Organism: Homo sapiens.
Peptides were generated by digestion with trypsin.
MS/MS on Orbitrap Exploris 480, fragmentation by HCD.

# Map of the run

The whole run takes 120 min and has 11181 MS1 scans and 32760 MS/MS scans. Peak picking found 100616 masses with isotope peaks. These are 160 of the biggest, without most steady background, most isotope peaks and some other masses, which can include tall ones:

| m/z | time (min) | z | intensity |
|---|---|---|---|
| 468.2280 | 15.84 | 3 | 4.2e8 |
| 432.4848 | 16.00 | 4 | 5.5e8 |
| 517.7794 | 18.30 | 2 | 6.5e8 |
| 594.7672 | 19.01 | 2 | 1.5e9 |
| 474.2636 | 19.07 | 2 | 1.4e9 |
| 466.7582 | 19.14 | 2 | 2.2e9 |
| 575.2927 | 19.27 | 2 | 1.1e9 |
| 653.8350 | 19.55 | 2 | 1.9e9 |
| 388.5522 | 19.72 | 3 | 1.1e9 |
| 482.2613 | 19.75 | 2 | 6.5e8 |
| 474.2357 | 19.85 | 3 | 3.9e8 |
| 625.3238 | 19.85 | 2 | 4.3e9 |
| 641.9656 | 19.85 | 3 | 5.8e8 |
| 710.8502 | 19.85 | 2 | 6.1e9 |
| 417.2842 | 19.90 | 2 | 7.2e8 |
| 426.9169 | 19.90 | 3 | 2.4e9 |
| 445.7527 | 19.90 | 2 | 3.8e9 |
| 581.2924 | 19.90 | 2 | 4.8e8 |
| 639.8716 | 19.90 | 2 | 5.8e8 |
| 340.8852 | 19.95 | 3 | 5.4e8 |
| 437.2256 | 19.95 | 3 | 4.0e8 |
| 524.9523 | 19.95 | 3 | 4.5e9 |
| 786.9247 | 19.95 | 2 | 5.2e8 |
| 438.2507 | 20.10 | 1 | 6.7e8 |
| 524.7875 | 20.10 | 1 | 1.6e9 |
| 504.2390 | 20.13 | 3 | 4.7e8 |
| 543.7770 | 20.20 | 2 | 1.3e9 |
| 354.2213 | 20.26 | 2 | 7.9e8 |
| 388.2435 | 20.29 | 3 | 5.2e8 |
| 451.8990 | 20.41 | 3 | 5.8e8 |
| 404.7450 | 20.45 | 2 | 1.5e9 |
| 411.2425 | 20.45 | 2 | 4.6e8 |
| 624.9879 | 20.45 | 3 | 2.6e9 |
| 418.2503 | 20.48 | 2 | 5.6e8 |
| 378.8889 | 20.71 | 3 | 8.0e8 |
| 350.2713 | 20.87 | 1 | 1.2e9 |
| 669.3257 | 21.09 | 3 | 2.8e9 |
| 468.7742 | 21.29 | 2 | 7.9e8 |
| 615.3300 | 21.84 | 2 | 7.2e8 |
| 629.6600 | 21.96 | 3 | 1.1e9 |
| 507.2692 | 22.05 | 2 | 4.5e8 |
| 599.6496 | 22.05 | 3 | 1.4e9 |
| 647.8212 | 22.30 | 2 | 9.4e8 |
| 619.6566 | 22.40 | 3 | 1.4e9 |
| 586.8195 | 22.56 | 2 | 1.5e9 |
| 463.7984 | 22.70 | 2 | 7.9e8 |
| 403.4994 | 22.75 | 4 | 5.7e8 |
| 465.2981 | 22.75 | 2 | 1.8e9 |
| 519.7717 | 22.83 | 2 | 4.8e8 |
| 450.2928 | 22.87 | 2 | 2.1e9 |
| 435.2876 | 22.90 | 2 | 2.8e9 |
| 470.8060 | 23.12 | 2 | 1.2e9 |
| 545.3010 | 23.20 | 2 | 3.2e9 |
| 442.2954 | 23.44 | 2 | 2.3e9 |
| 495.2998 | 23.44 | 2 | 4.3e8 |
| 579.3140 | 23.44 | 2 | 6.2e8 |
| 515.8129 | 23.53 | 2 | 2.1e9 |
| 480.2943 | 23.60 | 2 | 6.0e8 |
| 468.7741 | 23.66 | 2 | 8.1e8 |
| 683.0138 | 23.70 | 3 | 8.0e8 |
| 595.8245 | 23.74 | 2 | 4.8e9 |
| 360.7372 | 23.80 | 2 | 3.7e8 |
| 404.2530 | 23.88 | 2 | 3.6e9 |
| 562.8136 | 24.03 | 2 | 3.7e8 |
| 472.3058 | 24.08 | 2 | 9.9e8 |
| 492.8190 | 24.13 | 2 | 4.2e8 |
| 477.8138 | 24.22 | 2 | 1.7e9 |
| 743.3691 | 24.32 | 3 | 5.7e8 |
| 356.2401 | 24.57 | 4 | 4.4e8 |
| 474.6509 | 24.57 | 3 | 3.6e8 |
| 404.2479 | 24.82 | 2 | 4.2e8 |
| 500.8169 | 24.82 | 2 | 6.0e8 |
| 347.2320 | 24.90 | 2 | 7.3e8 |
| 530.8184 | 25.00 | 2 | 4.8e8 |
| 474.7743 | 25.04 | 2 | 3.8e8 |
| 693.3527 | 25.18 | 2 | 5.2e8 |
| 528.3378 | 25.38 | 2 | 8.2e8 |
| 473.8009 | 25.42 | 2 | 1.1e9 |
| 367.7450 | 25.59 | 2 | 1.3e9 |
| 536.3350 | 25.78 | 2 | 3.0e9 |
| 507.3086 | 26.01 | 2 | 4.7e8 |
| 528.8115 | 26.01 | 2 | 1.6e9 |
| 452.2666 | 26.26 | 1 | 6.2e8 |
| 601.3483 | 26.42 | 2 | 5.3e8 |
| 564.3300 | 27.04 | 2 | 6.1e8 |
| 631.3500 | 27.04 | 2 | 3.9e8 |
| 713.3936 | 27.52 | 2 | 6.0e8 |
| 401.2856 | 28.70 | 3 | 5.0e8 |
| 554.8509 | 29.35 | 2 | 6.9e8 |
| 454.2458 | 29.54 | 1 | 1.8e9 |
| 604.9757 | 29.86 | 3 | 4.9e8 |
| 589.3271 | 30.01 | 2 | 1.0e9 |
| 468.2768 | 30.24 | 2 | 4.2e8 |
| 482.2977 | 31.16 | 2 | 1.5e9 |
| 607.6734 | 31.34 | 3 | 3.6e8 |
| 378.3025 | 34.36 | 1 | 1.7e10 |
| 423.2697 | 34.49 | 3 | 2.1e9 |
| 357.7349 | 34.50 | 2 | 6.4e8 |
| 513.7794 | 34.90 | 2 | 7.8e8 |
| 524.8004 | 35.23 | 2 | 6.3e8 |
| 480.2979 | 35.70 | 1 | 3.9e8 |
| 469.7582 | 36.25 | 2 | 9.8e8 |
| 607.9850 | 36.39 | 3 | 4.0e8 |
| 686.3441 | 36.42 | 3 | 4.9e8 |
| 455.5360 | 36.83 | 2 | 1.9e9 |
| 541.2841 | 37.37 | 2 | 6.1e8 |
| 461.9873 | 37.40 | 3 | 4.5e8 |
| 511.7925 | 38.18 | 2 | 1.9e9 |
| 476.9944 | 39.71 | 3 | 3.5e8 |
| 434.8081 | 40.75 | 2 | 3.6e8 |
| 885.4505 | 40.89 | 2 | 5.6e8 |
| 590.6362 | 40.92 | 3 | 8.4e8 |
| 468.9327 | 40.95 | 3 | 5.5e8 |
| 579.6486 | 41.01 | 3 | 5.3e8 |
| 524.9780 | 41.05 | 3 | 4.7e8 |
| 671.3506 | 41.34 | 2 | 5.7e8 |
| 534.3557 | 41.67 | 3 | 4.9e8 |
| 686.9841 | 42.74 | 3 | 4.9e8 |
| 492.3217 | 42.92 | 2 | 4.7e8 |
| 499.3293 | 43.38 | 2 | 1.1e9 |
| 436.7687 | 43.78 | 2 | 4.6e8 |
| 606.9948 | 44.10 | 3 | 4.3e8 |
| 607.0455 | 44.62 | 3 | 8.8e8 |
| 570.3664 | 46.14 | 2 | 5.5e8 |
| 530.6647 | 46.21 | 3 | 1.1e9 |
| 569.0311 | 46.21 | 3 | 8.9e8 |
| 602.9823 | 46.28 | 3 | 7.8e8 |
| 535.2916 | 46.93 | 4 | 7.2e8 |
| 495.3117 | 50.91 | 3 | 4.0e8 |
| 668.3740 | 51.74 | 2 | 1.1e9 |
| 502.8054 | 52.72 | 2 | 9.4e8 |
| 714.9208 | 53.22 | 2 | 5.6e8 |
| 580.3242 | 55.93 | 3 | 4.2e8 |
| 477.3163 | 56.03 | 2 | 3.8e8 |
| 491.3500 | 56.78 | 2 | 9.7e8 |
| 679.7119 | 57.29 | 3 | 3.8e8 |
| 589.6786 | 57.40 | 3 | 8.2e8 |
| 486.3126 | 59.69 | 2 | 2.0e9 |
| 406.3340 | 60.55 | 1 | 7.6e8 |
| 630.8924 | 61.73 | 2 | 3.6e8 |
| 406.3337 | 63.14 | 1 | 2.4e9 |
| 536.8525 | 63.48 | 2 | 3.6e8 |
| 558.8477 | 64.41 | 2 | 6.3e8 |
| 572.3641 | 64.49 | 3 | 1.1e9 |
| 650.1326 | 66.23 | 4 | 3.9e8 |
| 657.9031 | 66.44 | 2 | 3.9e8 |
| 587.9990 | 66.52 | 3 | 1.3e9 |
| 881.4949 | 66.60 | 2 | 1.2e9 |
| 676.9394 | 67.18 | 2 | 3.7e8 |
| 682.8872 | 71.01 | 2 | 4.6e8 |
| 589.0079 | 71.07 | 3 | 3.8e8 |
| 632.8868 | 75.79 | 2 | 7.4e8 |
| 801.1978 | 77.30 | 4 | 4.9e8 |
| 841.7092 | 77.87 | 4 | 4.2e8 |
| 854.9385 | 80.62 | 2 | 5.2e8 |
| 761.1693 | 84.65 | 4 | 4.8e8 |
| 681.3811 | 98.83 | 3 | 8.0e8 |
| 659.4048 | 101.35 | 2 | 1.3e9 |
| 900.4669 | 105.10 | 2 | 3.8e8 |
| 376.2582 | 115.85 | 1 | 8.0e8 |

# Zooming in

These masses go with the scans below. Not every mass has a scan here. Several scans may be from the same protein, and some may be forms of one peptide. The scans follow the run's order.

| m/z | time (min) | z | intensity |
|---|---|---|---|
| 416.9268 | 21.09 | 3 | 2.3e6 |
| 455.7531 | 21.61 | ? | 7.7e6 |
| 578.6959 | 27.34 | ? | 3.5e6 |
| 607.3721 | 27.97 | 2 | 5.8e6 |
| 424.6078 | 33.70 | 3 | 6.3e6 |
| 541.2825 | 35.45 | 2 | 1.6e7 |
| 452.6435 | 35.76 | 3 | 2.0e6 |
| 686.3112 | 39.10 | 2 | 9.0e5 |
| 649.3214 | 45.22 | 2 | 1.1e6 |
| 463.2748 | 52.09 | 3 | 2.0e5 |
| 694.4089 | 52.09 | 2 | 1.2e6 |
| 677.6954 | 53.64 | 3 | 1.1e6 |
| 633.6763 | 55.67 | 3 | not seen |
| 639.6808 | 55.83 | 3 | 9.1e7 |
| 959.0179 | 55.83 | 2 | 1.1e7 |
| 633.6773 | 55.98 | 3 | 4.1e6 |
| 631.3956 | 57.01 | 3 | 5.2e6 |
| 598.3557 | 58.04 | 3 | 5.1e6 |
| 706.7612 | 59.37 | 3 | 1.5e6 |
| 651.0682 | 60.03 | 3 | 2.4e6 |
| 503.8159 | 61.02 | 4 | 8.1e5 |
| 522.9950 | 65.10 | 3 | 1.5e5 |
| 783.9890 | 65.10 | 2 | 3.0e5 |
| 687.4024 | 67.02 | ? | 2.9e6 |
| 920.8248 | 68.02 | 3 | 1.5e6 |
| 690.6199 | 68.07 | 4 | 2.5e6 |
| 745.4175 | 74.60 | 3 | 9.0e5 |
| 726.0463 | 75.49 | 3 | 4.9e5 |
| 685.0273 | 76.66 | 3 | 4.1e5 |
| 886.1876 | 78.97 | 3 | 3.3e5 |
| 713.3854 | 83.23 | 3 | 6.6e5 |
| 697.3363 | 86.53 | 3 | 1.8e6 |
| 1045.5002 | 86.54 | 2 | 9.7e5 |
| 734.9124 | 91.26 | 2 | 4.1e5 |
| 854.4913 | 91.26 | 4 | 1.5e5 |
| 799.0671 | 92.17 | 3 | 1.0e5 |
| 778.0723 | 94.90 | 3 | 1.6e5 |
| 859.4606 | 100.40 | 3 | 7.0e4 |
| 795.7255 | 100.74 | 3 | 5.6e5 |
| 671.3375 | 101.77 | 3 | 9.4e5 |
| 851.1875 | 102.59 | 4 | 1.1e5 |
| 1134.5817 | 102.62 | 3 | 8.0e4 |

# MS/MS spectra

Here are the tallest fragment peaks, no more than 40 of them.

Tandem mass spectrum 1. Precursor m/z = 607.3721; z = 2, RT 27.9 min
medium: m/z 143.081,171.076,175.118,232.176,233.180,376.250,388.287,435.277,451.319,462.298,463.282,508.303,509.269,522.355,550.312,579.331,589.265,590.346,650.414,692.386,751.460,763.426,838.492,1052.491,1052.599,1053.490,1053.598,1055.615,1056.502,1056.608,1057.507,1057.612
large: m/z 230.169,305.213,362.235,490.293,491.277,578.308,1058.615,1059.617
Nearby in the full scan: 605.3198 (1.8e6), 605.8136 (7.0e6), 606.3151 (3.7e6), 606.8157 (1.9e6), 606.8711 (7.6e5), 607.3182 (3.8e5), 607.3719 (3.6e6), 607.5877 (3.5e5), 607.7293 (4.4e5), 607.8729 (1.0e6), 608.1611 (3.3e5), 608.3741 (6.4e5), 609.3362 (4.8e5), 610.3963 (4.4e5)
Identified fragments: 451.319 y1 +K(tmtpro), 522.355 y2 +A, 751.460 y5 +AGT, 838.492 y6 +S, 376.250 b1 +(tmtpro)-A, 463.282 b2 +S, 692.386 b5 +AGT, 763.426 b6 +A, 305.213 intact tag
Possible sequences:
1) (tmtpro)-ASAGTAK(tmtpro), probability 85%

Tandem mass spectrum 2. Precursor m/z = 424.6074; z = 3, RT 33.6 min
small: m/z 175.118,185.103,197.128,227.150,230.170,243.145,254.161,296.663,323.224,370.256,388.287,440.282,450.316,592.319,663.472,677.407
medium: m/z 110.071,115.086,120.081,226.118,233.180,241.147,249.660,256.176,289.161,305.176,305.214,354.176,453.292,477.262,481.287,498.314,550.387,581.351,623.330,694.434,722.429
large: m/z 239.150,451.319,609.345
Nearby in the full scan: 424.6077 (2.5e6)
Identified fragments: 451.319 y1 +K(tmtpro), 550.387 y2 +V, 663.472 y3 +L, 256.176 b2 +VR, 481.287 b4 +PQ, 241.147 b4++, 609.345 b5 +Q, 305.176 b5++, 722.429 b6 +L, 239.150 b2-NH3, 120.081 b2-NH3++, 592.319 b5-NH3, 296.663 b5-NH3++, 453.292 a4, 581.351 a5, 694.434 a6, 226.118 int(PQ), 254.161 int(RP), 354.176 int(PQQ), 305.214 intact tag
Possible sequences:
1) VRPQQLVK(tmtpro), probability 99%

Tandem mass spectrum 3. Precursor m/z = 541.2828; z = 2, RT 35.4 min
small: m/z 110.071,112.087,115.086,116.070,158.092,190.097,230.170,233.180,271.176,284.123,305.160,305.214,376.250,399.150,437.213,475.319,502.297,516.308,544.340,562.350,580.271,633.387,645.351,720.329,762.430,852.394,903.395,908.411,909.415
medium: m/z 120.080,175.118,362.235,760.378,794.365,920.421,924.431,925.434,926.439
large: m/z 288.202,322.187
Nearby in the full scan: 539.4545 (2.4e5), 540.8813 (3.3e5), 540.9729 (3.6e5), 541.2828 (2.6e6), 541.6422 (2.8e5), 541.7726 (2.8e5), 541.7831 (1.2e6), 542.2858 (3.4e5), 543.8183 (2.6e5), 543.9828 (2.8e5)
Identified fragments: 175.118 y1 +R, 322.187 y2 +F, 437.213 y3 +D, 720.329 y6 +PGE, 362.235 b1 +(tmtpro)-G, 516.308 b3 +PG, 645.351 b4 +E, 760.378 b5 +D, 158.092 y1-NH3, 305.160 y2-NH3, 284.123 int(PGE), 399.150 int(PGED), 112.087 imm(R-NH3), 120.080 imm(F), 305.214 intact tag
Possible sequences:
1) (tmtpro)-GPGEDFR, probability 98%

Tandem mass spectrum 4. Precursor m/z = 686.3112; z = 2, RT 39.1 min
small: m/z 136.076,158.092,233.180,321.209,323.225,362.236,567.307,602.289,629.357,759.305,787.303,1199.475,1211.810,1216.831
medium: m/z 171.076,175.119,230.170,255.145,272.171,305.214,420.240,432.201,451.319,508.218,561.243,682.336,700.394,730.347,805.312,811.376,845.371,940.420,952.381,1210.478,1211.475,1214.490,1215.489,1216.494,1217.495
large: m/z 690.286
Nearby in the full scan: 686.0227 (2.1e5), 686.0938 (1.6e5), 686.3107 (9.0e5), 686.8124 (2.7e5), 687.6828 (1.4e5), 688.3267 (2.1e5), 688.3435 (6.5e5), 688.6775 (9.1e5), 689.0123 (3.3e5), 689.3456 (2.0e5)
Identified fragments: 175.119 y1 +R, 272.171 y2 +P, 432.201 y3 +C(cam), 561.243 y4 +E, 690.286 y5 +E, 805.312 y6 +N(deam), 952.381 y7 +F, 420.240 b1 +(tmtpro)-D, 567.307 b2 +F, 682.336 b3 +N(deam), 811.376 b4 +E, 940.420 b5 +E, 158.092 y1-NH3, 255.145 y2-NH3, 787.303 y6-H2O, 305.214 intact tag
Possible sequences:
1) (tmtpro)-DFN(deam)EEC(cam)PR, probability 99%

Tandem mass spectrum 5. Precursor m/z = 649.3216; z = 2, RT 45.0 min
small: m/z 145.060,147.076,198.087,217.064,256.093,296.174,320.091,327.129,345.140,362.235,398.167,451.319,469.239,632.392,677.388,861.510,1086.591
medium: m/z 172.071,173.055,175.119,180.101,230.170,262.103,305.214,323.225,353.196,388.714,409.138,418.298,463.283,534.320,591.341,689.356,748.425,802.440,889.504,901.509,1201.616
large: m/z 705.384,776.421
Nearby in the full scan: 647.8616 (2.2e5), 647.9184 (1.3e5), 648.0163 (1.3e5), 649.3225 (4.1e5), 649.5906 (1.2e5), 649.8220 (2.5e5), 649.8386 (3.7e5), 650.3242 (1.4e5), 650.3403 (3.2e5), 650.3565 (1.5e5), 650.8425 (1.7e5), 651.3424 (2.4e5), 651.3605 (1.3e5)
Identified fragments: 147.076 y2 +GA, 262.103 y3 +D, 409.138 y4 +M(ox), 362.235 b1 +(tmtpro)-G, 463.283 b2 +T, 534.320 b3 +A, 591.341 b4 +G, 705.384 b5 +N, 776.421 b6 +A, 889.504 b7 +L, 345.140 y4-CH4SO, 677.388 a5, 748.425 a6, 861.510 a7, 145.060 int(DG-CO), 172.071 int(GN), 173.055 int(DG), 320.091 int(M(ox)DG), 305.214 intact tag
Possible sequences:
1) (tmtpro)-GTAGNALM(ox)DGA, probability 99%

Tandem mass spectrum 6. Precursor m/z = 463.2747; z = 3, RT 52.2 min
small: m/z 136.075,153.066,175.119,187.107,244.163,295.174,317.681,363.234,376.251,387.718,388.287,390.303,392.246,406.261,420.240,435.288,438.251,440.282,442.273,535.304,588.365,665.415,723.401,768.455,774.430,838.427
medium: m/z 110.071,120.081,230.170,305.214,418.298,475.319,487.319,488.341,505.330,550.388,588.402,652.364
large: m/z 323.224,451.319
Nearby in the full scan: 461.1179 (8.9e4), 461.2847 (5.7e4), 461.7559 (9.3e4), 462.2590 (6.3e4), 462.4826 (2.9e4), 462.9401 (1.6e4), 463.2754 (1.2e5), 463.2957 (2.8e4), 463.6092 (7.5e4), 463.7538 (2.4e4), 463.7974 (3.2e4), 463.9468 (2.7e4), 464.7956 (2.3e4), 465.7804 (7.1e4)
Identified fragments: 451.319 y1 +K(tmtpro), 550.388 y2 +V, 665.415 y3 +D, 418.298 b1 +(tmtpro)-I, 505.330 b2 +S, 652.364 b3 +M(ox), 723.401 b4 +A, 838.427 b5 +D, 487.319 b2-H2O, 588.365 b3-CH4SO, 774.430 b5-CH4SO, 390.303 a1, 305.214 intact tag
Possible sequences:
1) (tmtpro)-ISM(ox)ADVK(tmtpro), probability 99%

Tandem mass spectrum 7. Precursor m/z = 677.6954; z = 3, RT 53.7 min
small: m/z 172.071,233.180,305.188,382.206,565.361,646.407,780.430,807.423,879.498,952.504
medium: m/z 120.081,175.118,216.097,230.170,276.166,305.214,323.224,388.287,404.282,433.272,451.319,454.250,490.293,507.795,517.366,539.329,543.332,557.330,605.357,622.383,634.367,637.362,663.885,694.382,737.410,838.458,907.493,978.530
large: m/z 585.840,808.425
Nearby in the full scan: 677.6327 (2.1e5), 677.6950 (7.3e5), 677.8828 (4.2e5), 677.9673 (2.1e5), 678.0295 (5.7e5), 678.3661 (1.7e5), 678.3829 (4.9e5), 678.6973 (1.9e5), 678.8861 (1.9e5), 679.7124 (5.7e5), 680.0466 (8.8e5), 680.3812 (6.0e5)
Identified fragments: 565.361 y2 +K(tmtpro)N, 622.383 y3 +G, 737.410 y4 +D, 838.458 y5 +T, 952.504 y6 +N, 433.272 b1 +(tmtpro)-Q, 490.293 b2 +G, 637.362 b3 +F, 694.382 b4 +G, 808.425 b5 +N, 907.493 b6 +V, 978.530 b7 +A, 605.357 y3-NH3, 780.430 a5, 879.498 a6, 172.071 int(GN), 216.097 int(TN), 120.081 imm(F), 305.214 intact tag
Possible sequences:
1) (tmtpro)-QGFGNVATNTDGK(tmtpro)N, probability 99%

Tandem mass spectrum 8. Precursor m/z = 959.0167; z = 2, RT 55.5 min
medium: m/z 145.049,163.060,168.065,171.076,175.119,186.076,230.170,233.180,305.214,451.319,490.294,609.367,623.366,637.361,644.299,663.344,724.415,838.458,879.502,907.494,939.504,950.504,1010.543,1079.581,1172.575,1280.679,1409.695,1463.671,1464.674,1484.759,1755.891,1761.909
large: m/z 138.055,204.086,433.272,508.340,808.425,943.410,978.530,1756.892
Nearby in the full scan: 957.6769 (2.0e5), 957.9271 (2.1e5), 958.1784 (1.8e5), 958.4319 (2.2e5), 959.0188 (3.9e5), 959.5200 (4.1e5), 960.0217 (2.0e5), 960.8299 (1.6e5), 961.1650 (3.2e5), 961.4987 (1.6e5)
Against scan 7, this peptide measures about 114.05 Da lighter. Recurring here: that scan's b1, b2, b3, b5, b6 and b7. Moved by the same mass: that scan's y2 to 451.319 (y1 here), y3 to 508.340 (y2 here), y4 to 623.366 (y3 here), y5 to 724.415 (y4 here), y6 to 838.458 (y5 here).
Identified fragments: 451.319 y1 +K(tmtpro), 508.340 y2 +G, 623.366 y3 +D, 724.415 y4 +T, 838.458 y5 +N, 939.504 y6 +T, 1010.543 y7 +A, 1280.679 y10 +GNV, 1484.759 y12 +GF, 433.272 b1 +(tmtpro)-Q, 490.294 b2 +G, 637.361 b3 +F, 808.425 b5 +GN, 907.494 b6 +V, 978.530 b7 +A, 1079.581 b8 +T, 1409.695 b11 +NTD, 609.367 a3, 879.502 a6, 950.504 p-NH3++, 305.214 intact tag
Possible sequences:
1) (tmtpro)-QGFGNVATNTDGK(tmtpro), probability 99%

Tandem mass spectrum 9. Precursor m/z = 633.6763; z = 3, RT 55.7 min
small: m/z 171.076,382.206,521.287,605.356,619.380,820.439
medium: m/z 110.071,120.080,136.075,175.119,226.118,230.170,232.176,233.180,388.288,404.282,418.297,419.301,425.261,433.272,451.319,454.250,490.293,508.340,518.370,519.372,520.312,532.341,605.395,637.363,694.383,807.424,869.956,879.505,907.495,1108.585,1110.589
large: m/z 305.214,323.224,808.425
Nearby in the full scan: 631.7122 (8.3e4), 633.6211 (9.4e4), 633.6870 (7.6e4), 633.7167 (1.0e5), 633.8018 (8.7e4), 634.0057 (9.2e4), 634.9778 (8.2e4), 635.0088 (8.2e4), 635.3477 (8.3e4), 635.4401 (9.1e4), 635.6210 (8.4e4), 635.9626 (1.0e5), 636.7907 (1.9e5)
Relative to scan 8, the neutral mass is about 18.01 Da lighter. The peaks in common include that scan's b1, b2, b3, b5, b6, y1 and y2. Shifted by that mass: scan 8's y3 to 605.356, y5 to 820.439.
Identified fragments: 451.319 y1 +K(tmtpro), 508.340 y2 +G, 605.356 y3 +D(-h2o), 820.439 y5 +NT, 433.272 b1 +(tmtpro)-Q, 490.293 b2 +G, 637.363 b3 +F, 694.383 b4 +G, 808.425 b5 +N, 907.495 b6 +V, 879.505 a6, 120.080 imm(F), 305.214 intact tag
Possible sequences:
1) (tmtpro)-QGFGNVATNTD(-h2o)GK(tmtpro), probability 65%
2) (tmtpro)-QGFGNVATNT(-h2o)DGK(tmtpro), probability 15%
3) (tmtpro)-QGFGNVAT(-h2o)NTDGK(tmtpro), probability 5%
These differ only in where the modification sits.

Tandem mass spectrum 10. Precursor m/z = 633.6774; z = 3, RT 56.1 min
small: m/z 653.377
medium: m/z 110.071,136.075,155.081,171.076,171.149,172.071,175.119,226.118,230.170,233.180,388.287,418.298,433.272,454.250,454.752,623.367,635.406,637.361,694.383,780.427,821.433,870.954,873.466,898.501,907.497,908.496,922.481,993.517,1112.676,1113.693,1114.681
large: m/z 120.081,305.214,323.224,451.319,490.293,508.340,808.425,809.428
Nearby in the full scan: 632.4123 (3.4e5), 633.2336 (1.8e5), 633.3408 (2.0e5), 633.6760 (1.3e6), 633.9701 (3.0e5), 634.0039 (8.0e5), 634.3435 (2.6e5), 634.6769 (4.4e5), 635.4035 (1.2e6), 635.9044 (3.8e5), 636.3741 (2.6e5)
Against scan 8, this peptide measures about 18.01 Da lighter. Shared peaks include that scan's b1, b2, b3, b5, b6, y1, y2 and y3.
Identified fragments: 451.319 y1 +K(tmtpro), 508.340 y2 +G, 623.367 y3 +D, 433.272 b1 +(tmtpro)-Q, 490.293 b2 +G, 637.361 b3 +F, 694.383 b4 +G, 808.425 b5 +N, 907.497 b6 +V, 821.433 y5-NH3, 780.427 a5, 155.081 int(AT(-h2o)), 172.071 int(GN), 120.081 imm(F), 305.214 intact tag
Possible sequences:
1) (tmtpro)-QGFGNVAT(-h2o)NTDGK(tmtpro), probability 70%
2) (tmtpro)-QGFGNVATNT(-h2o)DGK(tmtpro), probability 15%
These differ only in where the modification sits.

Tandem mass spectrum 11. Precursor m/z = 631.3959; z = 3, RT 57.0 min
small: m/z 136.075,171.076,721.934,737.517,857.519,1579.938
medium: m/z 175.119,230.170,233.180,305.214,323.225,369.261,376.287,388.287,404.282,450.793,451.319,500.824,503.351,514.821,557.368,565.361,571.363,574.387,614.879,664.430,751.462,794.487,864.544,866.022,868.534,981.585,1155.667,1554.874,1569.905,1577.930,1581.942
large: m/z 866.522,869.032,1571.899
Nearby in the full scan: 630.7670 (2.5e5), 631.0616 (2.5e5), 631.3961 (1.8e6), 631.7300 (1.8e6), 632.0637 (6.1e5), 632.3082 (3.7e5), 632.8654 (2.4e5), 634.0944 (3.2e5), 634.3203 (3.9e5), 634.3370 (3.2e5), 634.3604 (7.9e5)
Identified fragments: 451.319 y1 +K(tmtpro), 565.361 y2 +N, 664.430 y3 +V, 751.462 y4 +S, 864.544 y5 +I, 1155.667 y7 +YQ, 737.517 b1 +(tmtpro)-K(tmtpro), 369.261 b1++, 450.793 b2++ +Y, 514.821 b3++ +Q, 571.363 b4++ +I, 614.879 b5++ +S, 136.075 imm(Y), 305.214 intact tag
Possible sequences:
1) (tmtpro)-K(tmtpro)YQISVNK(tmtpro), probability 99%

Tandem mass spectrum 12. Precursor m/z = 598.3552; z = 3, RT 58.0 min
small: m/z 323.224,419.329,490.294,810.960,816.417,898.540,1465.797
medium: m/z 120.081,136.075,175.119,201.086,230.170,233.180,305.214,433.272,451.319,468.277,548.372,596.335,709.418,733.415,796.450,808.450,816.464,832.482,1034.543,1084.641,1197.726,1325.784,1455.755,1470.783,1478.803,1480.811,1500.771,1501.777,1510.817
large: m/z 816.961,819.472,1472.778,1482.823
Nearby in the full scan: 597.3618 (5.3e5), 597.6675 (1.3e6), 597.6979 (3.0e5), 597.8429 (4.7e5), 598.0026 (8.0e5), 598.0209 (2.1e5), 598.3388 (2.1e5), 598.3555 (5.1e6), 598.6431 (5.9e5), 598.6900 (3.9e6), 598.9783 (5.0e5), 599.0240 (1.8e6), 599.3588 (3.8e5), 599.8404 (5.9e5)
Identified fragments: no assignments
Possible sequences: no reliable match

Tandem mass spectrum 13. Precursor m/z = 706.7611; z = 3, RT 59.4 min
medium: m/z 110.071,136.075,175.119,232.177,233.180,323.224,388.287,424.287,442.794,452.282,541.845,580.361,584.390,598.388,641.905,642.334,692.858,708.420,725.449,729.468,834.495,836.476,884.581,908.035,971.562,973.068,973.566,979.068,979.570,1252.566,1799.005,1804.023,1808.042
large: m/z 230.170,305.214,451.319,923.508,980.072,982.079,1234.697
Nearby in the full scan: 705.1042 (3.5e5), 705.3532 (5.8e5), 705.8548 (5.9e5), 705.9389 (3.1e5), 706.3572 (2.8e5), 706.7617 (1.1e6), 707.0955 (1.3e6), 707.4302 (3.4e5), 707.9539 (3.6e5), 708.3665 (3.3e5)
Identified fragments: 451.319 y1 +K(tmtpro), 580.361 y2 +Q(deam), 708.420 y3 +Q, 836.476 y4 +Q, 923.508 y5 +S, 1234.697 y8 +PTL, 452.282 b1 +(tmtpro)-F, 884.581 b2 +K(tmtpro), 442.794 b2++, 541.845 b4++ +PT, 598.388 b5++ +L, 641.905 b6++ +S, 424.287 a1, 305.214 intact tag
Possible sequences:
1) (tmtpro)-FK(tmtpro)PTLSQQQ(deam)K(tmtpro), probability 98%

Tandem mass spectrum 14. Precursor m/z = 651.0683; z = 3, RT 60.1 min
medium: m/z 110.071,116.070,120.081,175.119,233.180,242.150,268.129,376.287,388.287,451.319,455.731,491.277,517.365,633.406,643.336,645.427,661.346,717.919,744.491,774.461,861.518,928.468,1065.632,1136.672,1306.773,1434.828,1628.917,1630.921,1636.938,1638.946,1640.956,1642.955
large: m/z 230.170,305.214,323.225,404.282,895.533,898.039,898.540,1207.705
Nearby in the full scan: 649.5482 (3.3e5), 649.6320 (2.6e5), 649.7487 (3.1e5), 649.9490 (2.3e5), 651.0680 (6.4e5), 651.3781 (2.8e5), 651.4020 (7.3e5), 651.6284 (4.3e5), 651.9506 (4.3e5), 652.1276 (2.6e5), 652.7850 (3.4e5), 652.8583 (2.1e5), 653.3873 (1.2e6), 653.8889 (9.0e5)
Identified fragments: 175.119 y1 +R, 1065.632 y7, 1136.672 y8 +A, 1207.705 y9 +A, 1306.773 y10 +V, 1434.828 y11 +Q, 717.919 y11++, 774.461 y12++ +I, 404.282 b1 +(tmtpro)-V, 517.365 b2 +I, 645.427 b3 +Q, 744.491 b4 +V, 376.287 a1, 242.150 int(VAA), 305.214 intact tag
Possible sequences:
1) (tmtpro)-VIQVAAGSSNLK(tmtpro)R, probability 99%

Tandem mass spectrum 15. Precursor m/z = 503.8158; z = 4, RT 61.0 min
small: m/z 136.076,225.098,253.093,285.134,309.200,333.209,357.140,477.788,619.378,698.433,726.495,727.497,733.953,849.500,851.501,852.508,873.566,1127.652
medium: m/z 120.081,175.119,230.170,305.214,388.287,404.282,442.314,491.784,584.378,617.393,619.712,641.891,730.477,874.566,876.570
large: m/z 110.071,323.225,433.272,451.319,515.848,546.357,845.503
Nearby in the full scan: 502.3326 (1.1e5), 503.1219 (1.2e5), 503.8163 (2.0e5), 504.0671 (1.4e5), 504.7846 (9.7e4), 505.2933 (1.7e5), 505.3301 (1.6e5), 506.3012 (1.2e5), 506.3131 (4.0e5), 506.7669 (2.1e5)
Identified fragments: 451.319 y1 +K(tmtpro), 442.314 y2++ +K(tmtpro), 515.848 y3++ +F, 584.378 y4++ +H, 641.891 y5++ +D, 698.433 y6++ +L, 733.953 y7++ +A, 433.272 b1 +(tmtpro)-Q, 546.357 b2 +L, 617.393 b3 +A, 730.477 b4 +L, 845.503 b5 +D, 491.784 b6++ +H, 225.098 int(DH-CO), 253.093 int(DH), 285.134 int(HF), 110.071 imm(H), 120.081 imm(F), 305.214 intact tag
Possible sequences:
1) (tmtpro)-QLALDHFK(tmtpro)K(tmtpro), probability 99%

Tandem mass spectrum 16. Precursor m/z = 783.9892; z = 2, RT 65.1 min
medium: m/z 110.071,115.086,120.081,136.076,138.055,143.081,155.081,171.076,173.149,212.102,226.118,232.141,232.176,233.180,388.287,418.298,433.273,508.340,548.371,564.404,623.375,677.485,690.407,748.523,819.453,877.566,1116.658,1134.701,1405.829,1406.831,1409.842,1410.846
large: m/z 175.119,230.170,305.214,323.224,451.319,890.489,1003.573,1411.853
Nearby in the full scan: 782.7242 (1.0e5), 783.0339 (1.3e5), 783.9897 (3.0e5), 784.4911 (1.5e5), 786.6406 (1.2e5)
Identified fragments: 451.319 y1 +K(tmtpro), 564.404 y2 +I, 677.485 y3 +L, 748.523 y4 +A, 877.566 y5 +E, 1134.701 y7 +TR, 433.273 b1 +(tmtpro)-Q, 819.453 b4 +TRE, 890.489 b5 +A, 1003.573 b6 +L, 1116.658 b7 +I, 508.340 y6-H2O++, 305.214 intact tag
Possible sequences:
1) (tmtpro)-QTREALIK(tmtpro), probability 90%

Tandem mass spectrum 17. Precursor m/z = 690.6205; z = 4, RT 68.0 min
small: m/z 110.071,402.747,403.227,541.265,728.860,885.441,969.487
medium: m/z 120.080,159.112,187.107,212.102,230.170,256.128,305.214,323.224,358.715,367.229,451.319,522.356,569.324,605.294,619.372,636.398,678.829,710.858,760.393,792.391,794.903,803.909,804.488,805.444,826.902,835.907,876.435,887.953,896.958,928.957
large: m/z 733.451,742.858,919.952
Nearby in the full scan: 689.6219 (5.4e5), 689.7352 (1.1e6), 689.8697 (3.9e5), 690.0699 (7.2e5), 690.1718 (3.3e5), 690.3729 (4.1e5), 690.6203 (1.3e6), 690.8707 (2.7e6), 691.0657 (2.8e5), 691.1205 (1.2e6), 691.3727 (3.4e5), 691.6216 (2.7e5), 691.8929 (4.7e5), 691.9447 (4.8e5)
Identified fragments: 451.319 y1 +K(tmtpro), 522.356 y2 +A, 636.398 y3 +N, 733.451 y4 +P, 367.229 y4++, 804.488 y5 +A, 402.747 y5++, 805.444 b5, 403.227 b5++, 541.265 b7++ +M(ox)E, 605.294 b8++ +Q, 678.829 b9++ +F, 742.858 b10++ +Q, 792.391 b11++ +V, 835.907 b12++ +S, 885.441 b13++ +V, 928.957 b14++ +S, 619.372 y3-NH3, 358.715 y4-NH3++, 826.902 b12-H2O++, 876.435 b13-H2O++, 919.952 b14-H2O++, 969.487 b15-H2O++, 159.112 int(VS-CO), 187.107 int(VS), 212.102 int(PN), 120.080 imm(F), 305.214 intact tag
Possible sequences:
1) (tmtpro)-ATGRN(deam)M(ox)EQFQVSVSVAPNAK(tmtpro), probability 95%

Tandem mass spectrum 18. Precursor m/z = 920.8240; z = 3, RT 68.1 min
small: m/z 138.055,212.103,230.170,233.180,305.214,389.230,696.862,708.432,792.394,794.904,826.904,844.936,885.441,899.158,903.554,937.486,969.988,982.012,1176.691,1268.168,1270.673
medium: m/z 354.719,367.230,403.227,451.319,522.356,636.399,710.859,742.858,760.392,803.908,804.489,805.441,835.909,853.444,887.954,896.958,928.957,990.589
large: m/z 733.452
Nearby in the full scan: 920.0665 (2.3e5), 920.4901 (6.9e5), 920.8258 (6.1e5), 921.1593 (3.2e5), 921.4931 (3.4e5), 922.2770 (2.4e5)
Identified fragments: 451.319 y1 +K(tmtpro), 522.356 y2 +A, 636.399 y3 +N, 733.452 y4 +P, 367.230 y4++, 804.489 y5 +A, 903.554 y6 +V, 990.589 y7 +S, 1176.691 y9 +SV, 805.441 b5, 403.227 b5++, 742.858 b10++, 792.394 b11++ +V, 835.909 b12++ +S, 885.441 b13++ +V, 928.957 b14++ +S, 826.904 b12-H2O++, 969.988 b15-NH3++, 899.158 p-CH4SO+++, 212.103 int(PN), 305.214 intact tag
Possible sequences:
1) (tmtpro)-ATGRN(deam)M(ox)EQFQVSVSVAPNAK(tmtpro) isolated at M+1, probability 90%

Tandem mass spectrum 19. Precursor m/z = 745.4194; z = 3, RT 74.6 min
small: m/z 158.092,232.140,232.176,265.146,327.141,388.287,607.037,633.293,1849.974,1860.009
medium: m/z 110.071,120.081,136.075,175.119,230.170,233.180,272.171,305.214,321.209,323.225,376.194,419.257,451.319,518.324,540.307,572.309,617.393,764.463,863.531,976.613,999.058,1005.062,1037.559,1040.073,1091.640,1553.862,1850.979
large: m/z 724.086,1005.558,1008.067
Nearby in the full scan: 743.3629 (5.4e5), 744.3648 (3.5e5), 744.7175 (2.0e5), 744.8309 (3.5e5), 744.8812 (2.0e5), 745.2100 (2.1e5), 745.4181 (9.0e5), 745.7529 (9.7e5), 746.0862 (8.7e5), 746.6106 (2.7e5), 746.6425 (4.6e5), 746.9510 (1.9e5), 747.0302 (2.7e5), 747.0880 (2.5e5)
Identified fragments: no assignments
Possible sequences: no reliable match

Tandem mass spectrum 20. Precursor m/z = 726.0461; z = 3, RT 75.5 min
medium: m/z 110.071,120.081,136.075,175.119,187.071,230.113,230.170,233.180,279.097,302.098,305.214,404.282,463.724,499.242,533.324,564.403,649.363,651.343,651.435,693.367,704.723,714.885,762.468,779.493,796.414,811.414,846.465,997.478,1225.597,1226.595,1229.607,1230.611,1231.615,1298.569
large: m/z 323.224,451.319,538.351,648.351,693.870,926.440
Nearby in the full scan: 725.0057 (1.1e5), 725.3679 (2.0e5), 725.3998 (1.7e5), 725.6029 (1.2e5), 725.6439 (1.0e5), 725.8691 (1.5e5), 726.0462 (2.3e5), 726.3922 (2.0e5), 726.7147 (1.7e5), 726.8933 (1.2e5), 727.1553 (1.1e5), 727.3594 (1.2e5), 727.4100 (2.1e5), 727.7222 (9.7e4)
Identified fragments: 451.319 y1 +K(tmtpro), 538.351 y2 +S, 651.435 y3 +L, 779.493 y4 +Q, 404.282 b1 +(tmtpro)-V, 533.324 b2 +E, 648.351 b3 +D, 811.414 b4 +Y, 926.440 b5 +D, 997.478 b6 +A, 1298.569 b9 +ADD, 762.468 y4-NH3, 187.071 int(DA), 279.097 int(DY), 302.098 int(ADD), 136.075 imm(Y), 305.214 intact tag
Possible sequences:
1) (tmtpro)-VEDYDAADDVQLSK(tmtpro), probability 99%

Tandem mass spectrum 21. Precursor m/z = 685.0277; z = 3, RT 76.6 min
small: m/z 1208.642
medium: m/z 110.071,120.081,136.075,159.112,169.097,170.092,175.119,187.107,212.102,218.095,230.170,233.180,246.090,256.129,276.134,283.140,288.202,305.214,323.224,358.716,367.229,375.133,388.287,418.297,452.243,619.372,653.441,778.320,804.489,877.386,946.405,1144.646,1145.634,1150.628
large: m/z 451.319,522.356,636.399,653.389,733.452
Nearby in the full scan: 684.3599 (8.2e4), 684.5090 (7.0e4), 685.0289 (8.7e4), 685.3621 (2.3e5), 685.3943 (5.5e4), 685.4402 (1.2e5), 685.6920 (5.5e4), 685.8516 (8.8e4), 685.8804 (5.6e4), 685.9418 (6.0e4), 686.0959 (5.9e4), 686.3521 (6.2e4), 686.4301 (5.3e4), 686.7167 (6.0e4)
Relative to scan 17, this peptide measures about 706.39 Da lighter. The peaks in common include scan 17's y1, y2, y3, y4, y4++ and y5.
Identified fragments: 451.319 y1 +K(tmtpro), 522.356 y2 +A, 636.399 y3 +N, 733.452 y4 +P, 367.229 y4++, 804.489 y5 +A, 246.090 b2 +NM, 375.133 b3 +E, 778.320 b6 +QFQ, 877.386 b7 +V, 619.372 y3-NH3, 358.716 y4-NH3++, 946.405 b8-H2O, 218.095 a2, 159.112 int(VS-CO), 169.097 int(AP), 187.107 int(VS), 212.102 int(PN), 276.134 int(QF), 283.140 int(APN), 120.081 imm(F), 305.214 intact tag
Possible sequences:
1) NMEQFQVSVSVAPNAK(tmtpro), probability 99%

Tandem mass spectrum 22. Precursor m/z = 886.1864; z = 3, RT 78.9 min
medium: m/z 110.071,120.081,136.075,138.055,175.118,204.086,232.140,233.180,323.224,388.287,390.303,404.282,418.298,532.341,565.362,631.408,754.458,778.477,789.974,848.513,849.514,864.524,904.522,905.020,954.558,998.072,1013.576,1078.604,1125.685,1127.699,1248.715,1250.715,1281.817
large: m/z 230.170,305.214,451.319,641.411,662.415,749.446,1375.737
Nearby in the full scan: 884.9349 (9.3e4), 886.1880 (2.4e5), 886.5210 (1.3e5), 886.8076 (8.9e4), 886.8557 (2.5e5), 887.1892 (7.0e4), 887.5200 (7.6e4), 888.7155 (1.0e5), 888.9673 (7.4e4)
Identified fragments: 451.319 y1 +K(tmtpro), 565.362 y2 +N, 662.415 y3 +P, 749.446 y4 +S, 848.513 y5 +V, 1078.604 y7 +TE, 1375.737 y10 +PEA, 904.522 y11++ +K(tmtpro), 1013.576 y13++ +FA, 418.298 b1 +(tmtpro)-L, 532.341 b2 +N, 631.408 b3 +V, 778.477 b4 +F, 849.514 b5 +A, 1281.817 b6 +K(tmtpro), 641.411 b6++, 754.458 b8++ +PE, 789.974 b9++ +A, 905.020 b11++ +TE, 954.558 b12++ +V, 998.072 b13++ +S, 390.303 a1, 120.081 imm(F), 305.214 intact tag
Possible sequences:
1) (tmtpro)-LNVFAK(tmtpro)PEATEVSPNK(tmtpro), probability 99%

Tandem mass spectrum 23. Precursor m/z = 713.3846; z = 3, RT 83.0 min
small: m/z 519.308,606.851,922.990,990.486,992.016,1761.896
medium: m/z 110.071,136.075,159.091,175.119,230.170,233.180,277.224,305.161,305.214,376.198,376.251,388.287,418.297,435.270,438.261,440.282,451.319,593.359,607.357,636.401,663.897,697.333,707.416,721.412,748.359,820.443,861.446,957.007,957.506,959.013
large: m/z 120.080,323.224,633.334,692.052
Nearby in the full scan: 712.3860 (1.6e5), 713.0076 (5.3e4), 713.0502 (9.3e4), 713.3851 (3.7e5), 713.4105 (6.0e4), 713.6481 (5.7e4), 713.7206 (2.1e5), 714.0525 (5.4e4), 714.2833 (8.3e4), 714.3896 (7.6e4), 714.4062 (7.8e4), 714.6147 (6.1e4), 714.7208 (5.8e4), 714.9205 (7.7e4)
Identified fragments: 175.119 y1 +R, 435.270 y3 +LF, 697.333 y5 +M(ox)D, 376.251 b1 +(tmtpro)-A, 607.357 b5++, 663.897 b6++ +L, 721.412 b7++ +N(deam), 305.161 y2-NH3, 633.334 y5-CH4SO, 748.359 y6-CH4SO, 861.446 y7-CH4SO, 990.486 y8-CH4SO, 692.052 p-CH4SO+++, 120.080 imm(F), 305.214 intact tag
Possible sequences:
1) (tmtpro)-AK(tmtpro)FEELN(deam)M(ox)DLFR, probability 99%

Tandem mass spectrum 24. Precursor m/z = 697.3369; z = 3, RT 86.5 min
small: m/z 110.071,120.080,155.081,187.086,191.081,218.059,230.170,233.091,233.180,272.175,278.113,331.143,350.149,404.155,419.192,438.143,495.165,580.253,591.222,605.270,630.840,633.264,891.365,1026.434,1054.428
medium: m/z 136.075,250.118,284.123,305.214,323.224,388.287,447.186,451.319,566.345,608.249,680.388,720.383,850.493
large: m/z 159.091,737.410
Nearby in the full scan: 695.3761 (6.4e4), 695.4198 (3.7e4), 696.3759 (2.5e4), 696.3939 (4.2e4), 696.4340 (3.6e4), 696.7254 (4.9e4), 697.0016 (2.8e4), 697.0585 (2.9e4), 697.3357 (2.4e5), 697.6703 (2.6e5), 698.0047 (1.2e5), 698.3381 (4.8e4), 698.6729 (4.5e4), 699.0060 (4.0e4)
Identified fragments: 451.319 y1 +K(tmtpro), 566.345 y2 +D, 680.388 y3 +N, 737.410 y4 +G, 850.493 y5 +L, 278.113 b2 +NY, 438.143 b3 +C(cam), 495.165 b4 +G, 608.249 b5 +L, 891.365 b8 +PGE, 1054.428 b9 +Y, 720.383 y4-NH3, 591.222 b5-NH3, 250.118 a2, 580.253 a5, 1026.434 a9, 155.081 int(PG), 218.059 int(C(cam)G), 284.123 int(PGE), 331.143 int(C(cam)GL), 350.149 int(YW), 447.186 int(PGEY), 633.264 int(PGEYW), 136.075 imm(Y), 159.091 imm(W), 305.214 intact tag
Possible sequences:
1) NYC(cam)GLPGEYWLGNDK(tmtpro), probability 99%

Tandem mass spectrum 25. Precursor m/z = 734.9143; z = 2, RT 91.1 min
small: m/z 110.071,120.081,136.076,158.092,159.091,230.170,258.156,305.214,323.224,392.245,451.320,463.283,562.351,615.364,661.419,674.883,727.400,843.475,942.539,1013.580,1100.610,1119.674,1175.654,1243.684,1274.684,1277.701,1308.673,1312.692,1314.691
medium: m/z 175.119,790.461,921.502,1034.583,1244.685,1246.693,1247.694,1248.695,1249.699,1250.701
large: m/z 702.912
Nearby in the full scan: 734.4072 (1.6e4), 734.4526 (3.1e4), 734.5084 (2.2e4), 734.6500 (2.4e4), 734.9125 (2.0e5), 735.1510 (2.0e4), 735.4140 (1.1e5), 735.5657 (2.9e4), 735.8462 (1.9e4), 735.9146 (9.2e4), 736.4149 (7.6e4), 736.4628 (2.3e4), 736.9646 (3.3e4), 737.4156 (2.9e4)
Identified fragments: 175.119 y1 +R, 392.245 b1 +(tmtpro)-S, 463.283 b2 +A, 562.351 b3 +V, 661.419 b4 +V, 790.461 b5 +E, 921.502 b6 +M, 1034.583 b7 +L, 158.092 y1-NH3, 258.156 y2-CH4SO, 615.364 y5-CH4SO, 843.475 y7-CH4SO, 942.539 y8-CH4SO, 1013.580 y9-CH4SO, 702.912 p-CH4SO++, 305.214 intact tag
Possible sequences:
1) (tmtpro)-SAVVEMLIM(ox)R, probability 99%

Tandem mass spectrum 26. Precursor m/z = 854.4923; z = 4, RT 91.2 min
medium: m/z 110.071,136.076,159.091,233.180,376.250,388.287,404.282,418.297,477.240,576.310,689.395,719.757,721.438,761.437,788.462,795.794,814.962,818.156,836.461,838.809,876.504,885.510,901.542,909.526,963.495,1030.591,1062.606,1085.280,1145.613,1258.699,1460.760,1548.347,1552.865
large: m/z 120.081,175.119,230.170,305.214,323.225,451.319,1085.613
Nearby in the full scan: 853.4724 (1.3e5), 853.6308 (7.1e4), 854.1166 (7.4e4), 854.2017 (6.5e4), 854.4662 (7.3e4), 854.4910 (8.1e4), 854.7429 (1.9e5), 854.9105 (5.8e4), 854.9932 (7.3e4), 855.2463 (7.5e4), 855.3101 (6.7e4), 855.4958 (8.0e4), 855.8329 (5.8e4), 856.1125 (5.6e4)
Identified fragments: no assignments
Possible sequences: none found

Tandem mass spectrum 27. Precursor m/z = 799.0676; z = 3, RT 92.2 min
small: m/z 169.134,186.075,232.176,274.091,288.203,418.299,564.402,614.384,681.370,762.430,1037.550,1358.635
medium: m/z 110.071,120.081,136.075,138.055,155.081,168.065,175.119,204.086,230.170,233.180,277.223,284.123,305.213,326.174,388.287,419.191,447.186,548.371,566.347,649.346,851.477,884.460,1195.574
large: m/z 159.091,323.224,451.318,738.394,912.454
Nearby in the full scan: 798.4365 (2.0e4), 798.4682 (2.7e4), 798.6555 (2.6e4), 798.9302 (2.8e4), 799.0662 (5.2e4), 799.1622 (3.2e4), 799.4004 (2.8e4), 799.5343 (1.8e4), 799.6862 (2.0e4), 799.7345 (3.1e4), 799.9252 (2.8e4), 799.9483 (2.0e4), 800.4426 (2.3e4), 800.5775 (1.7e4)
Identified fragments: 451.318 y1 +K(tmtpro), 566.347 y2 +D, 681.370 y3 +N(deam), 738.394 y4 +G, 851.477 y5 +L, 1037.550 y6 +W, 912.454 b5, 1195.574 b8 +PGE, 1358.635 b9 +Y, 884.460 a5, 155.081 int(PG), 284.123 int(PGE), 447.186 int(PGEY), 136.075 imm(Y), 159.091 imm(W), 305.213 intact tag
Possible sequences:
1) (tmtpro)-NYC(cam)GLPGEYWLGN(deam)DK(tmtpro), probability 99%

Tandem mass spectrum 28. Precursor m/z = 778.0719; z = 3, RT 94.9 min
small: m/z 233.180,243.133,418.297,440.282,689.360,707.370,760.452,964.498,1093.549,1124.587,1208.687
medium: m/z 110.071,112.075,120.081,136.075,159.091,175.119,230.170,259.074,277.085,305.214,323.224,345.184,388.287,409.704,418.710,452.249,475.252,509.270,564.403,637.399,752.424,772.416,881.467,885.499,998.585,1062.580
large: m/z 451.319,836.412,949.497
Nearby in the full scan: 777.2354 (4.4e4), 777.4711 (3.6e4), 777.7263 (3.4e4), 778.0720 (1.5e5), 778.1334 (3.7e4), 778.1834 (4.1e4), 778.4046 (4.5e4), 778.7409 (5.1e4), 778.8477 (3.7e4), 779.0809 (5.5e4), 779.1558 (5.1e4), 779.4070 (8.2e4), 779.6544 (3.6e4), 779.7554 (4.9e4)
Identified fragments: 451.319 y1 +K(tmtpro), 637.399 y2 +W, 752.424 y3 +D, 881.467 y4 +E, 452.249 b1 +(tmtpro)-M(ox), 509.270 b2 +G, 707.370 b4 +PT, 836.412 b5 +E, 949.497 b6 +L, 1062.580 b7 +L, 964.498 y5-CH4SO, 1093.549 y6-CH4SO, 689.360 b4-H2O, 772.416 b5-CH4SO, 885.499 b6-CH4SO, 998.585 b7-CH4SO, 243.133 int(EL), 259.074 int(EM(ox)-H2O), 277.085 int(EM(ox)), 159.091 imm(W), 305.214 intact tag
Possible sequences:
1) (tmtpro)-M(ox)GPTELLIEM(ox)EDWK(tmtpro), probability 99%

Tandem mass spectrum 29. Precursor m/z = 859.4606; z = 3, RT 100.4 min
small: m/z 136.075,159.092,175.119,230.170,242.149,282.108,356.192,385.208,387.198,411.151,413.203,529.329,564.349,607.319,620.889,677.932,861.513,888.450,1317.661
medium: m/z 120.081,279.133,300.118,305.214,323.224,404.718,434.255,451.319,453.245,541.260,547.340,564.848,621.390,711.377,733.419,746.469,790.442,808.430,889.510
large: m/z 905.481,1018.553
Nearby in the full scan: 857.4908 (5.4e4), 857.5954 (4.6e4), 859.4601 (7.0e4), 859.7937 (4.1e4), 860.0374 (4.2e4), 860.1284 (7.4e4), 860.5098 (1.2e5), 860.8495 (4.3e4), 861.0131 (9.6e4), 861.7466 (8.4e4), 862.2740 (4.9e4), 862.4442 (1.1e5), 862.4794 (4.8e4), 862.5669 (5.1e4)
Identified fragments: 387.198 y3 +PRD, 711.377 y6 +PNI, 356.192 y6++, 808.430 y7 +P, 404.718 y7++, 905.481 y8 +P, 453.245 y8++, 434.255 b1 +(tmtpro)-E, 547.340 b2 +I, 733.419 b3 +W, 790.442 b4 +G, 889.510 b5 +V, 1018.553 b6 +E, 1317.661 b9 +PSD, 888.450 y8-NH3, 529.329 b2-H2O, 861.513 a5, 242.149 int(LQ), 282.108 int(PSD-H2O), 300.118 int(PSD), 413.203 int(VEPS), 541.260 int(PSDLQ), 159.092 imm(W), 305.214 intact tag
Possible sequences:
1) (tmtpro)-EIWGVEPSDLQIPPPNIPRD, probability 99%

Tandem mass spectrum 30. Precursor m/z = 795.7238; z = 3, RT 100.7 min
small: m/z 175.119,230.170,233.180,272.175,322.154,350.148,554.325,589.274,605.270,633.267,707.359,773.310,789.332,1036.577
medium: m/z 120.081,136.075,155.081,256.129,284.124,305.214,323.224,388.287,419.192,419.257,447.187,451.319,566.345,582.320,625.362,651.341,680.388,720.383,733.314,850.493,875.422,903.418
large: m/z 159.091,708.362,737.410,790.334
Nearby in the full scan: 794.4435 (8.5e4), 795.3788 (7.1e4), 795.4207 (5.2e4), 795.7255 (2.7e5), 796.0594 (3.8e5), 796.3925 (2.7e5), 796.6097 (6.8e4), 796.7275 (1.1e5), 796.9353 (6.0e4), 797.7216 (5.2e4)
Against scan 24, this peptide measures about 295.16 Da heavier. The peaks in common include scan 24's y1, y2, y3, y4 and y5. Shifted by that mass: that scan's b3 to 733.314, b4 to 790.334, b5 to 903.418.
Identified fragments: 451.319 y1 +K(tmtpro), 566.345 y2 +D, 680.388 y3 +N, 737.410 y4 +G, 850.493 y5 +L, 1036.577 y6 +W, 419.257 b1 +(tmtpro)-N, 582.320 b2 +Y, 733.314 b3 +C(triox), 790.334 b4 +G, 903.418 b5 +L, 720.383 y4-NH3, 773.310 b4-NH3, 554.325 a2, 875.422 a5, 155.081 int(PG), 284.124 int(PGE), 322.154 int(YW-CO), 350.148 int(YW), 447.187 int(PGEY), 633.267 int(PGEYW), 136.075 imm(Y), 159.091 imm(W), 305.214 intact tag
Possible sequences:
1) (tmtpro)-NYC(triox)GLPGEYWLGNDK(tmtpro), probability 90%

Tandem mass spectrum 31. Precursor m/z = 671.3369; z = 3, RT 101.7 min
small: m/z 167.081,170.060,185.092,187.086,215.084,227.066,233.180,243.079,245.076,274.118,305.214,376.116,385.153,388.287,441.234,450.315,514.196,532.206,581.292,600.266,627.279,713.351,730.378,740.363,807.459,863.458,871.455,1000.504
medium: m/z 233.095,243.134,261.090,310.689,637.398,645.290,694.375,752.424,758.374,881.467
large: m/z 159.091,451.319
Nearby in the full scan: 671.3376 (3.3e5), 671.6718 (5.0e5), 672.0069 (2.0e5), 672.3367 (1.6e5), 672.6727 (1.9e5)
Against scan 28, the neutral mass is about 320.20 Da lighter. Shared peaks include scan 28's y1, y2, y3 and y4.
Identified fragments: 451.319 y1 +K(tmtpro), 637.398 y2 +W, 752.424 y3 +D, 881.467 y4 +E, 441.234 y4++, 532.206 b5, 645.290 b6 +L, 758.374 b7 +L, 871.455 b8 +I, 1000.504 b9 +E, 310.689 y2-NH3++, 863.458 y4-H2O, 385.153 b4-H2O, 514.196 b5-H2O, 581.292 b6-CH4SO, 627.279 b6-H2O, 694.375 b7-CH4SO, 740.363 b7-H2O, 807.459 b8-CH4SO, 274.118 a3, 730.378 a7, 227.066 int(ED-H2O), 233.095 int(EM-CO), 243.079 int(EM-H2O), 243.134 int(EL), 245.076 int(ED), 261.090 int(EM), 376.116 int(MED), 159.091 imm(W), 305.214 intact tag
Possible sequences:
1) M(ox)GPTELLIEMEDWK(tmtpro), probability 70%
2) MGP(ox)TELLIEMEDWK(tmtpro), probability 25%
These differ only in where the modification sits.

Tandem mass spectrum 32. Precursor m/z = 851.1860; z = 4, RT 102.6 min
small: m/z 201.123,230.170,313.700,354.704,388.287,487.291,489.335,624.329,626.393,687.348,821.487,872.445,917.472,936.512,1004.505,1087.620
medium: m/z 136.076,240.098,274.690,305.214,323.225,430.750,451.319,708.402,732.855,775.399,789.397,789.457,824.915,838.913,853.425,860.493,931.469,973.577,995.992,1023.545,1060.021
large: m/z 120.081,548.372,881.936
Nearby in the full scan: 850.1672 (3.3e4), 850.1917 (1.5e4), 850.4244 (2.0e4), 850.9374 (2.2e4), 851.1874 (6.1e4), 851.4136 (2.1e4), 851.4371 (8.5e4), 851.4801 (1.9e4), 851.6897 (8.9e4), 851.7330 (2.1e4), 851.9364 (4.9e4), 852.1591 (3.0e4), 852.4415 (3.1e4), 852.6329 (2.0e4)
Identified fragments: 451.319 y1 +K(tmtpro), 548.372 y2 +P, 274.690 y2++, 708.402 y3 +C(cam), 354.704 y3++, 821.487 y4 +I, 936.512 y5 +D, 1023.545 y6 +S, 489.335 b2 +(tmtpro)-AI, 626.393 b3 +H, 313.700 b3++, 789.457 b4 +Y, 860.493 b5 +A, 430.750 b5++, 973.577 b6 +L, 487.291 b6++, 1087.620 b7 +N, 624.329 b8++ +C(cam), 732.855 b10++ +C(cam)G, 789.397 b11++ +L, 824.915 b12++ +A, 853.425 b13++ +G, 881.936 b14++ +G, 931.469 b15++ +V, 995.992 b16++ +E, 1060.021 b17++ +Q, 201.123 int(IS), 120.081 imm(F), 136.076 imm(Y), 305.214 intact tag
Possible sequences:
1) (tmtpro)-AIHYALNC(cam)C(cam)GLAGGVEQFISDIC(cam)PK(tmtpro), probability 99%

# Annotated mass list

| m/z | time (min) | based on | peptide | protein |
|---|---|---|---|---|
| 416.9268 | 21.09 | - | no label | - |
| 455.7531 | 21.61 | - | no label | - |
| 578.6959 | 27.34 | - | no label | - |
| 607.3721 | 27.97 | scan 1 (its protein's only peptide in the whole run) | (tmtpro)-ASAGTAK(tmtpro) | SKIC3 (rests on one peptide) |
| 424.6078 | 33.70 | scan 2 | VRPQQLVK(tmtpro) | ITIH4 |
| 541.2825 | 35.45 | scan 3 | (tmtpro)-GPGEDFR | PTGDS |
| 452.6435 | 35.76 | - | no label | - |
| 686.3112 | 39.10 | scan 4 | (tmtpro)-DFN(deam)EEC(cam)PR | ILK |
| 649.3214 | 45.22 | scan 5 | (tmtpro)-GTAGNALM(ox)DGA | FGB |
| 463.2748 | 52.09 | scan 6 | (tmtpro)-ISM(ox)ADVK(tmtpro) | ILK |
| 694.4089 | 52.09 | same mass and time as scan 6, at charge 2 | (tmtpro)-ISM(ox)ADVK(tmtpro) | ILK |
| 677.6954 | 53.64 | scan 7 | (tmtpro)-QGFGNVATNTDGK(tmtpro)N | FGB |
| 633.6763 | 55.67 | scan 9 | (tmtpro)-QGFGNVATNTD(-h2o)GK(tmtpro) (site uncertain) | FGB |
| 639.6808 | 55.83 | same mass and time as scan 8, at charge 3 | (tmtpro)-QGFGNVATNTDGK(tmtpro) | FGB |
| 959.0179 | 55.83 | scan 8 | (tmtpro)-QGFGNVATNTDGK(tmtpro) | FGB |
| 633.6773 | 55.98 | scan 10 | (tmtpro)-QGFGNVAT(-h2o)NTDGK(tmtpro) (site uncertain) | FGB |
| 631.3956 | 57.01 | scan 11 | (tmtpro)-K(tmtpro)YQISVNK(tmtpro) | FGB |
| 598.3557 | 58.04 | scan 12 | no label | - |
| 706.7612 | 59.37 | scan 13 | (tmtpro)-FK(tmtpro)PTLSQQQ(deam)K(tmtpro) | ITIH4 |
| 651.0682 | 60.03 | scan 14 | (tmtpro)-VIQVAAGSSNLK(tmtpro)R | ALDH2 |
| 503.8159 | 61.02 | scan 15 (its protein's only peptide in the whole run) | (tmtpro)-QLALDHFK(tmtpro)K(tmtpro) | ATL3 (rests on one peptide) |
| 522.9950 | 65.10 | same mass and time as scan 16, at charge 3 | (tmtpro)-QTREALIK(tmtpro) | ITIH4 |
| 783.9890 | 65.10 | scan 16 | (tmtpro)-QTREALIK(tmtpro) | ITIH4 |
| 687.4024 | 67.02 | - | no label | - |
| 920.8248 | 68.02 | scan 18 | (tmtpro)-ATGRN(deam)M(ox)EQFQVSVSVAPNAK(tmtpro) isolated at M+1 | ITIH4 |
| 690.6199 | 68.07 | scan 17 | (tmtpro)-ATGRN(deam)M(ox)EQFQVSVSVAPNAK(tmtpro) | ITIH4 |
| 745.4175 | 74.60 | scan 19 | no label | - |
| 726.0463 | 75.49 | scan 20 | (tmtpro)-VEDYDAADDVQLSK(tmtpro) | BCAM |
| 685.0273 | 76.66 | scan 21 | NMEQFQVSVSVAPNAK(tmtpro) | ITIH4 |
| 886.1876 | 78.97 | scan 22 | (tmtpro)-LNVFAK(tmtpro)PEATEVSPNK(tmtpro) | BCAM |
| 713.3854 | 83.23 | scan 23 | (tmtpro)-AK(tmtpro)FEELN(deam)M(ox)DLFR | HSPA5 |
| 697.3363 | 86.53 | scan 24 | NYC(cam)GLPGEYWLGNDK(tmtpro) | FGB |
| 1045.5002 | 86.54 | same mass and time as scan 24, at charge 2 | NYC(cam)GLPGEYWLGNDK(tmtpro) | FGB |
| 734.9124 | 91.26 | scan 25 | (tmtpro)-SAVVEMLIM(ox)R | ILK |
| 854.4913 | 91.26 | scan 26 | no label | - |
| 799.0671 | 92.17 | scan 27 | (tmtpro)-NYC(cam)GLPGEYWLGN(deam)DK(tmtpro) | FGB |
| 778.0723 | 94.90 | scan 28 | (tmtpro)-M(ox)GPTELLIEM(ox)EDWK(tmtpro) | FGB |
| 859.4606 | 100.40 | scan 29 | (tmtpro)-EIWGVEPSDLQIPPPNIPRD | PYGB |
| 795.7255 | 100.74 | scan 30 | (tmtpro)-NYC(triox)GLPGEYWLGNDK(tmtpro) | FGB |
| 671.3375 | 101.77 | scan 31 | M(ox)GPTELLIEMEDWK(tmtpro) (site uncertain) | FGB |
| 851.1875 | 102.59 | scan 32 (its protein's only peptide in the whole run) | (tmtpro)-AIHYALNC(cam)C(cam)GLAGGVEQFISDIC(cam)PK(tmtpro) | CD9 (rests on one peptide) |
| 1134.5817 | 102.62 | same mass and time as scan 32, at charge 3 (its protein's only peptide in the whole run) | (tmtpro)-AIHYALNC(cam)C(cam)GLAGGVEQFISDIC(cam)PK(tmtpro) | CD9 (rests on one peptide) |

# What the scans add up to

- Scans 2, 13, 16, 17, 18 and 21: 5 peptides of Inter-alpha-trypsin inhibitor heavy chain H4 (ITIH4, Q14624). These scans cover residues 120-139, 163-170, 215-224 and 292-299 of its 930 residues.
- Scans 4, 6 and 25: 3 peptides of Scaffold protein ILK (ILK, Q13418). These scans cover residues 47-56, 234-241 and 335-341 of its 452 residues.
- Scans 5, 7, 8, 9, 10, 11, 24, 27, 28, 30 and 31: 6 peptides of Fibrinogen beta chain (FGB, P02675). These scans cover residues 301-328, 335-348, 367-374 and 377-387 of its 491 residues.
- Scans 20 and 22: 2 peptides of Basal cell adhesion molecule (BCAM, P50895). These scans cover residues 141-156 and 339-352 of its 628 residues.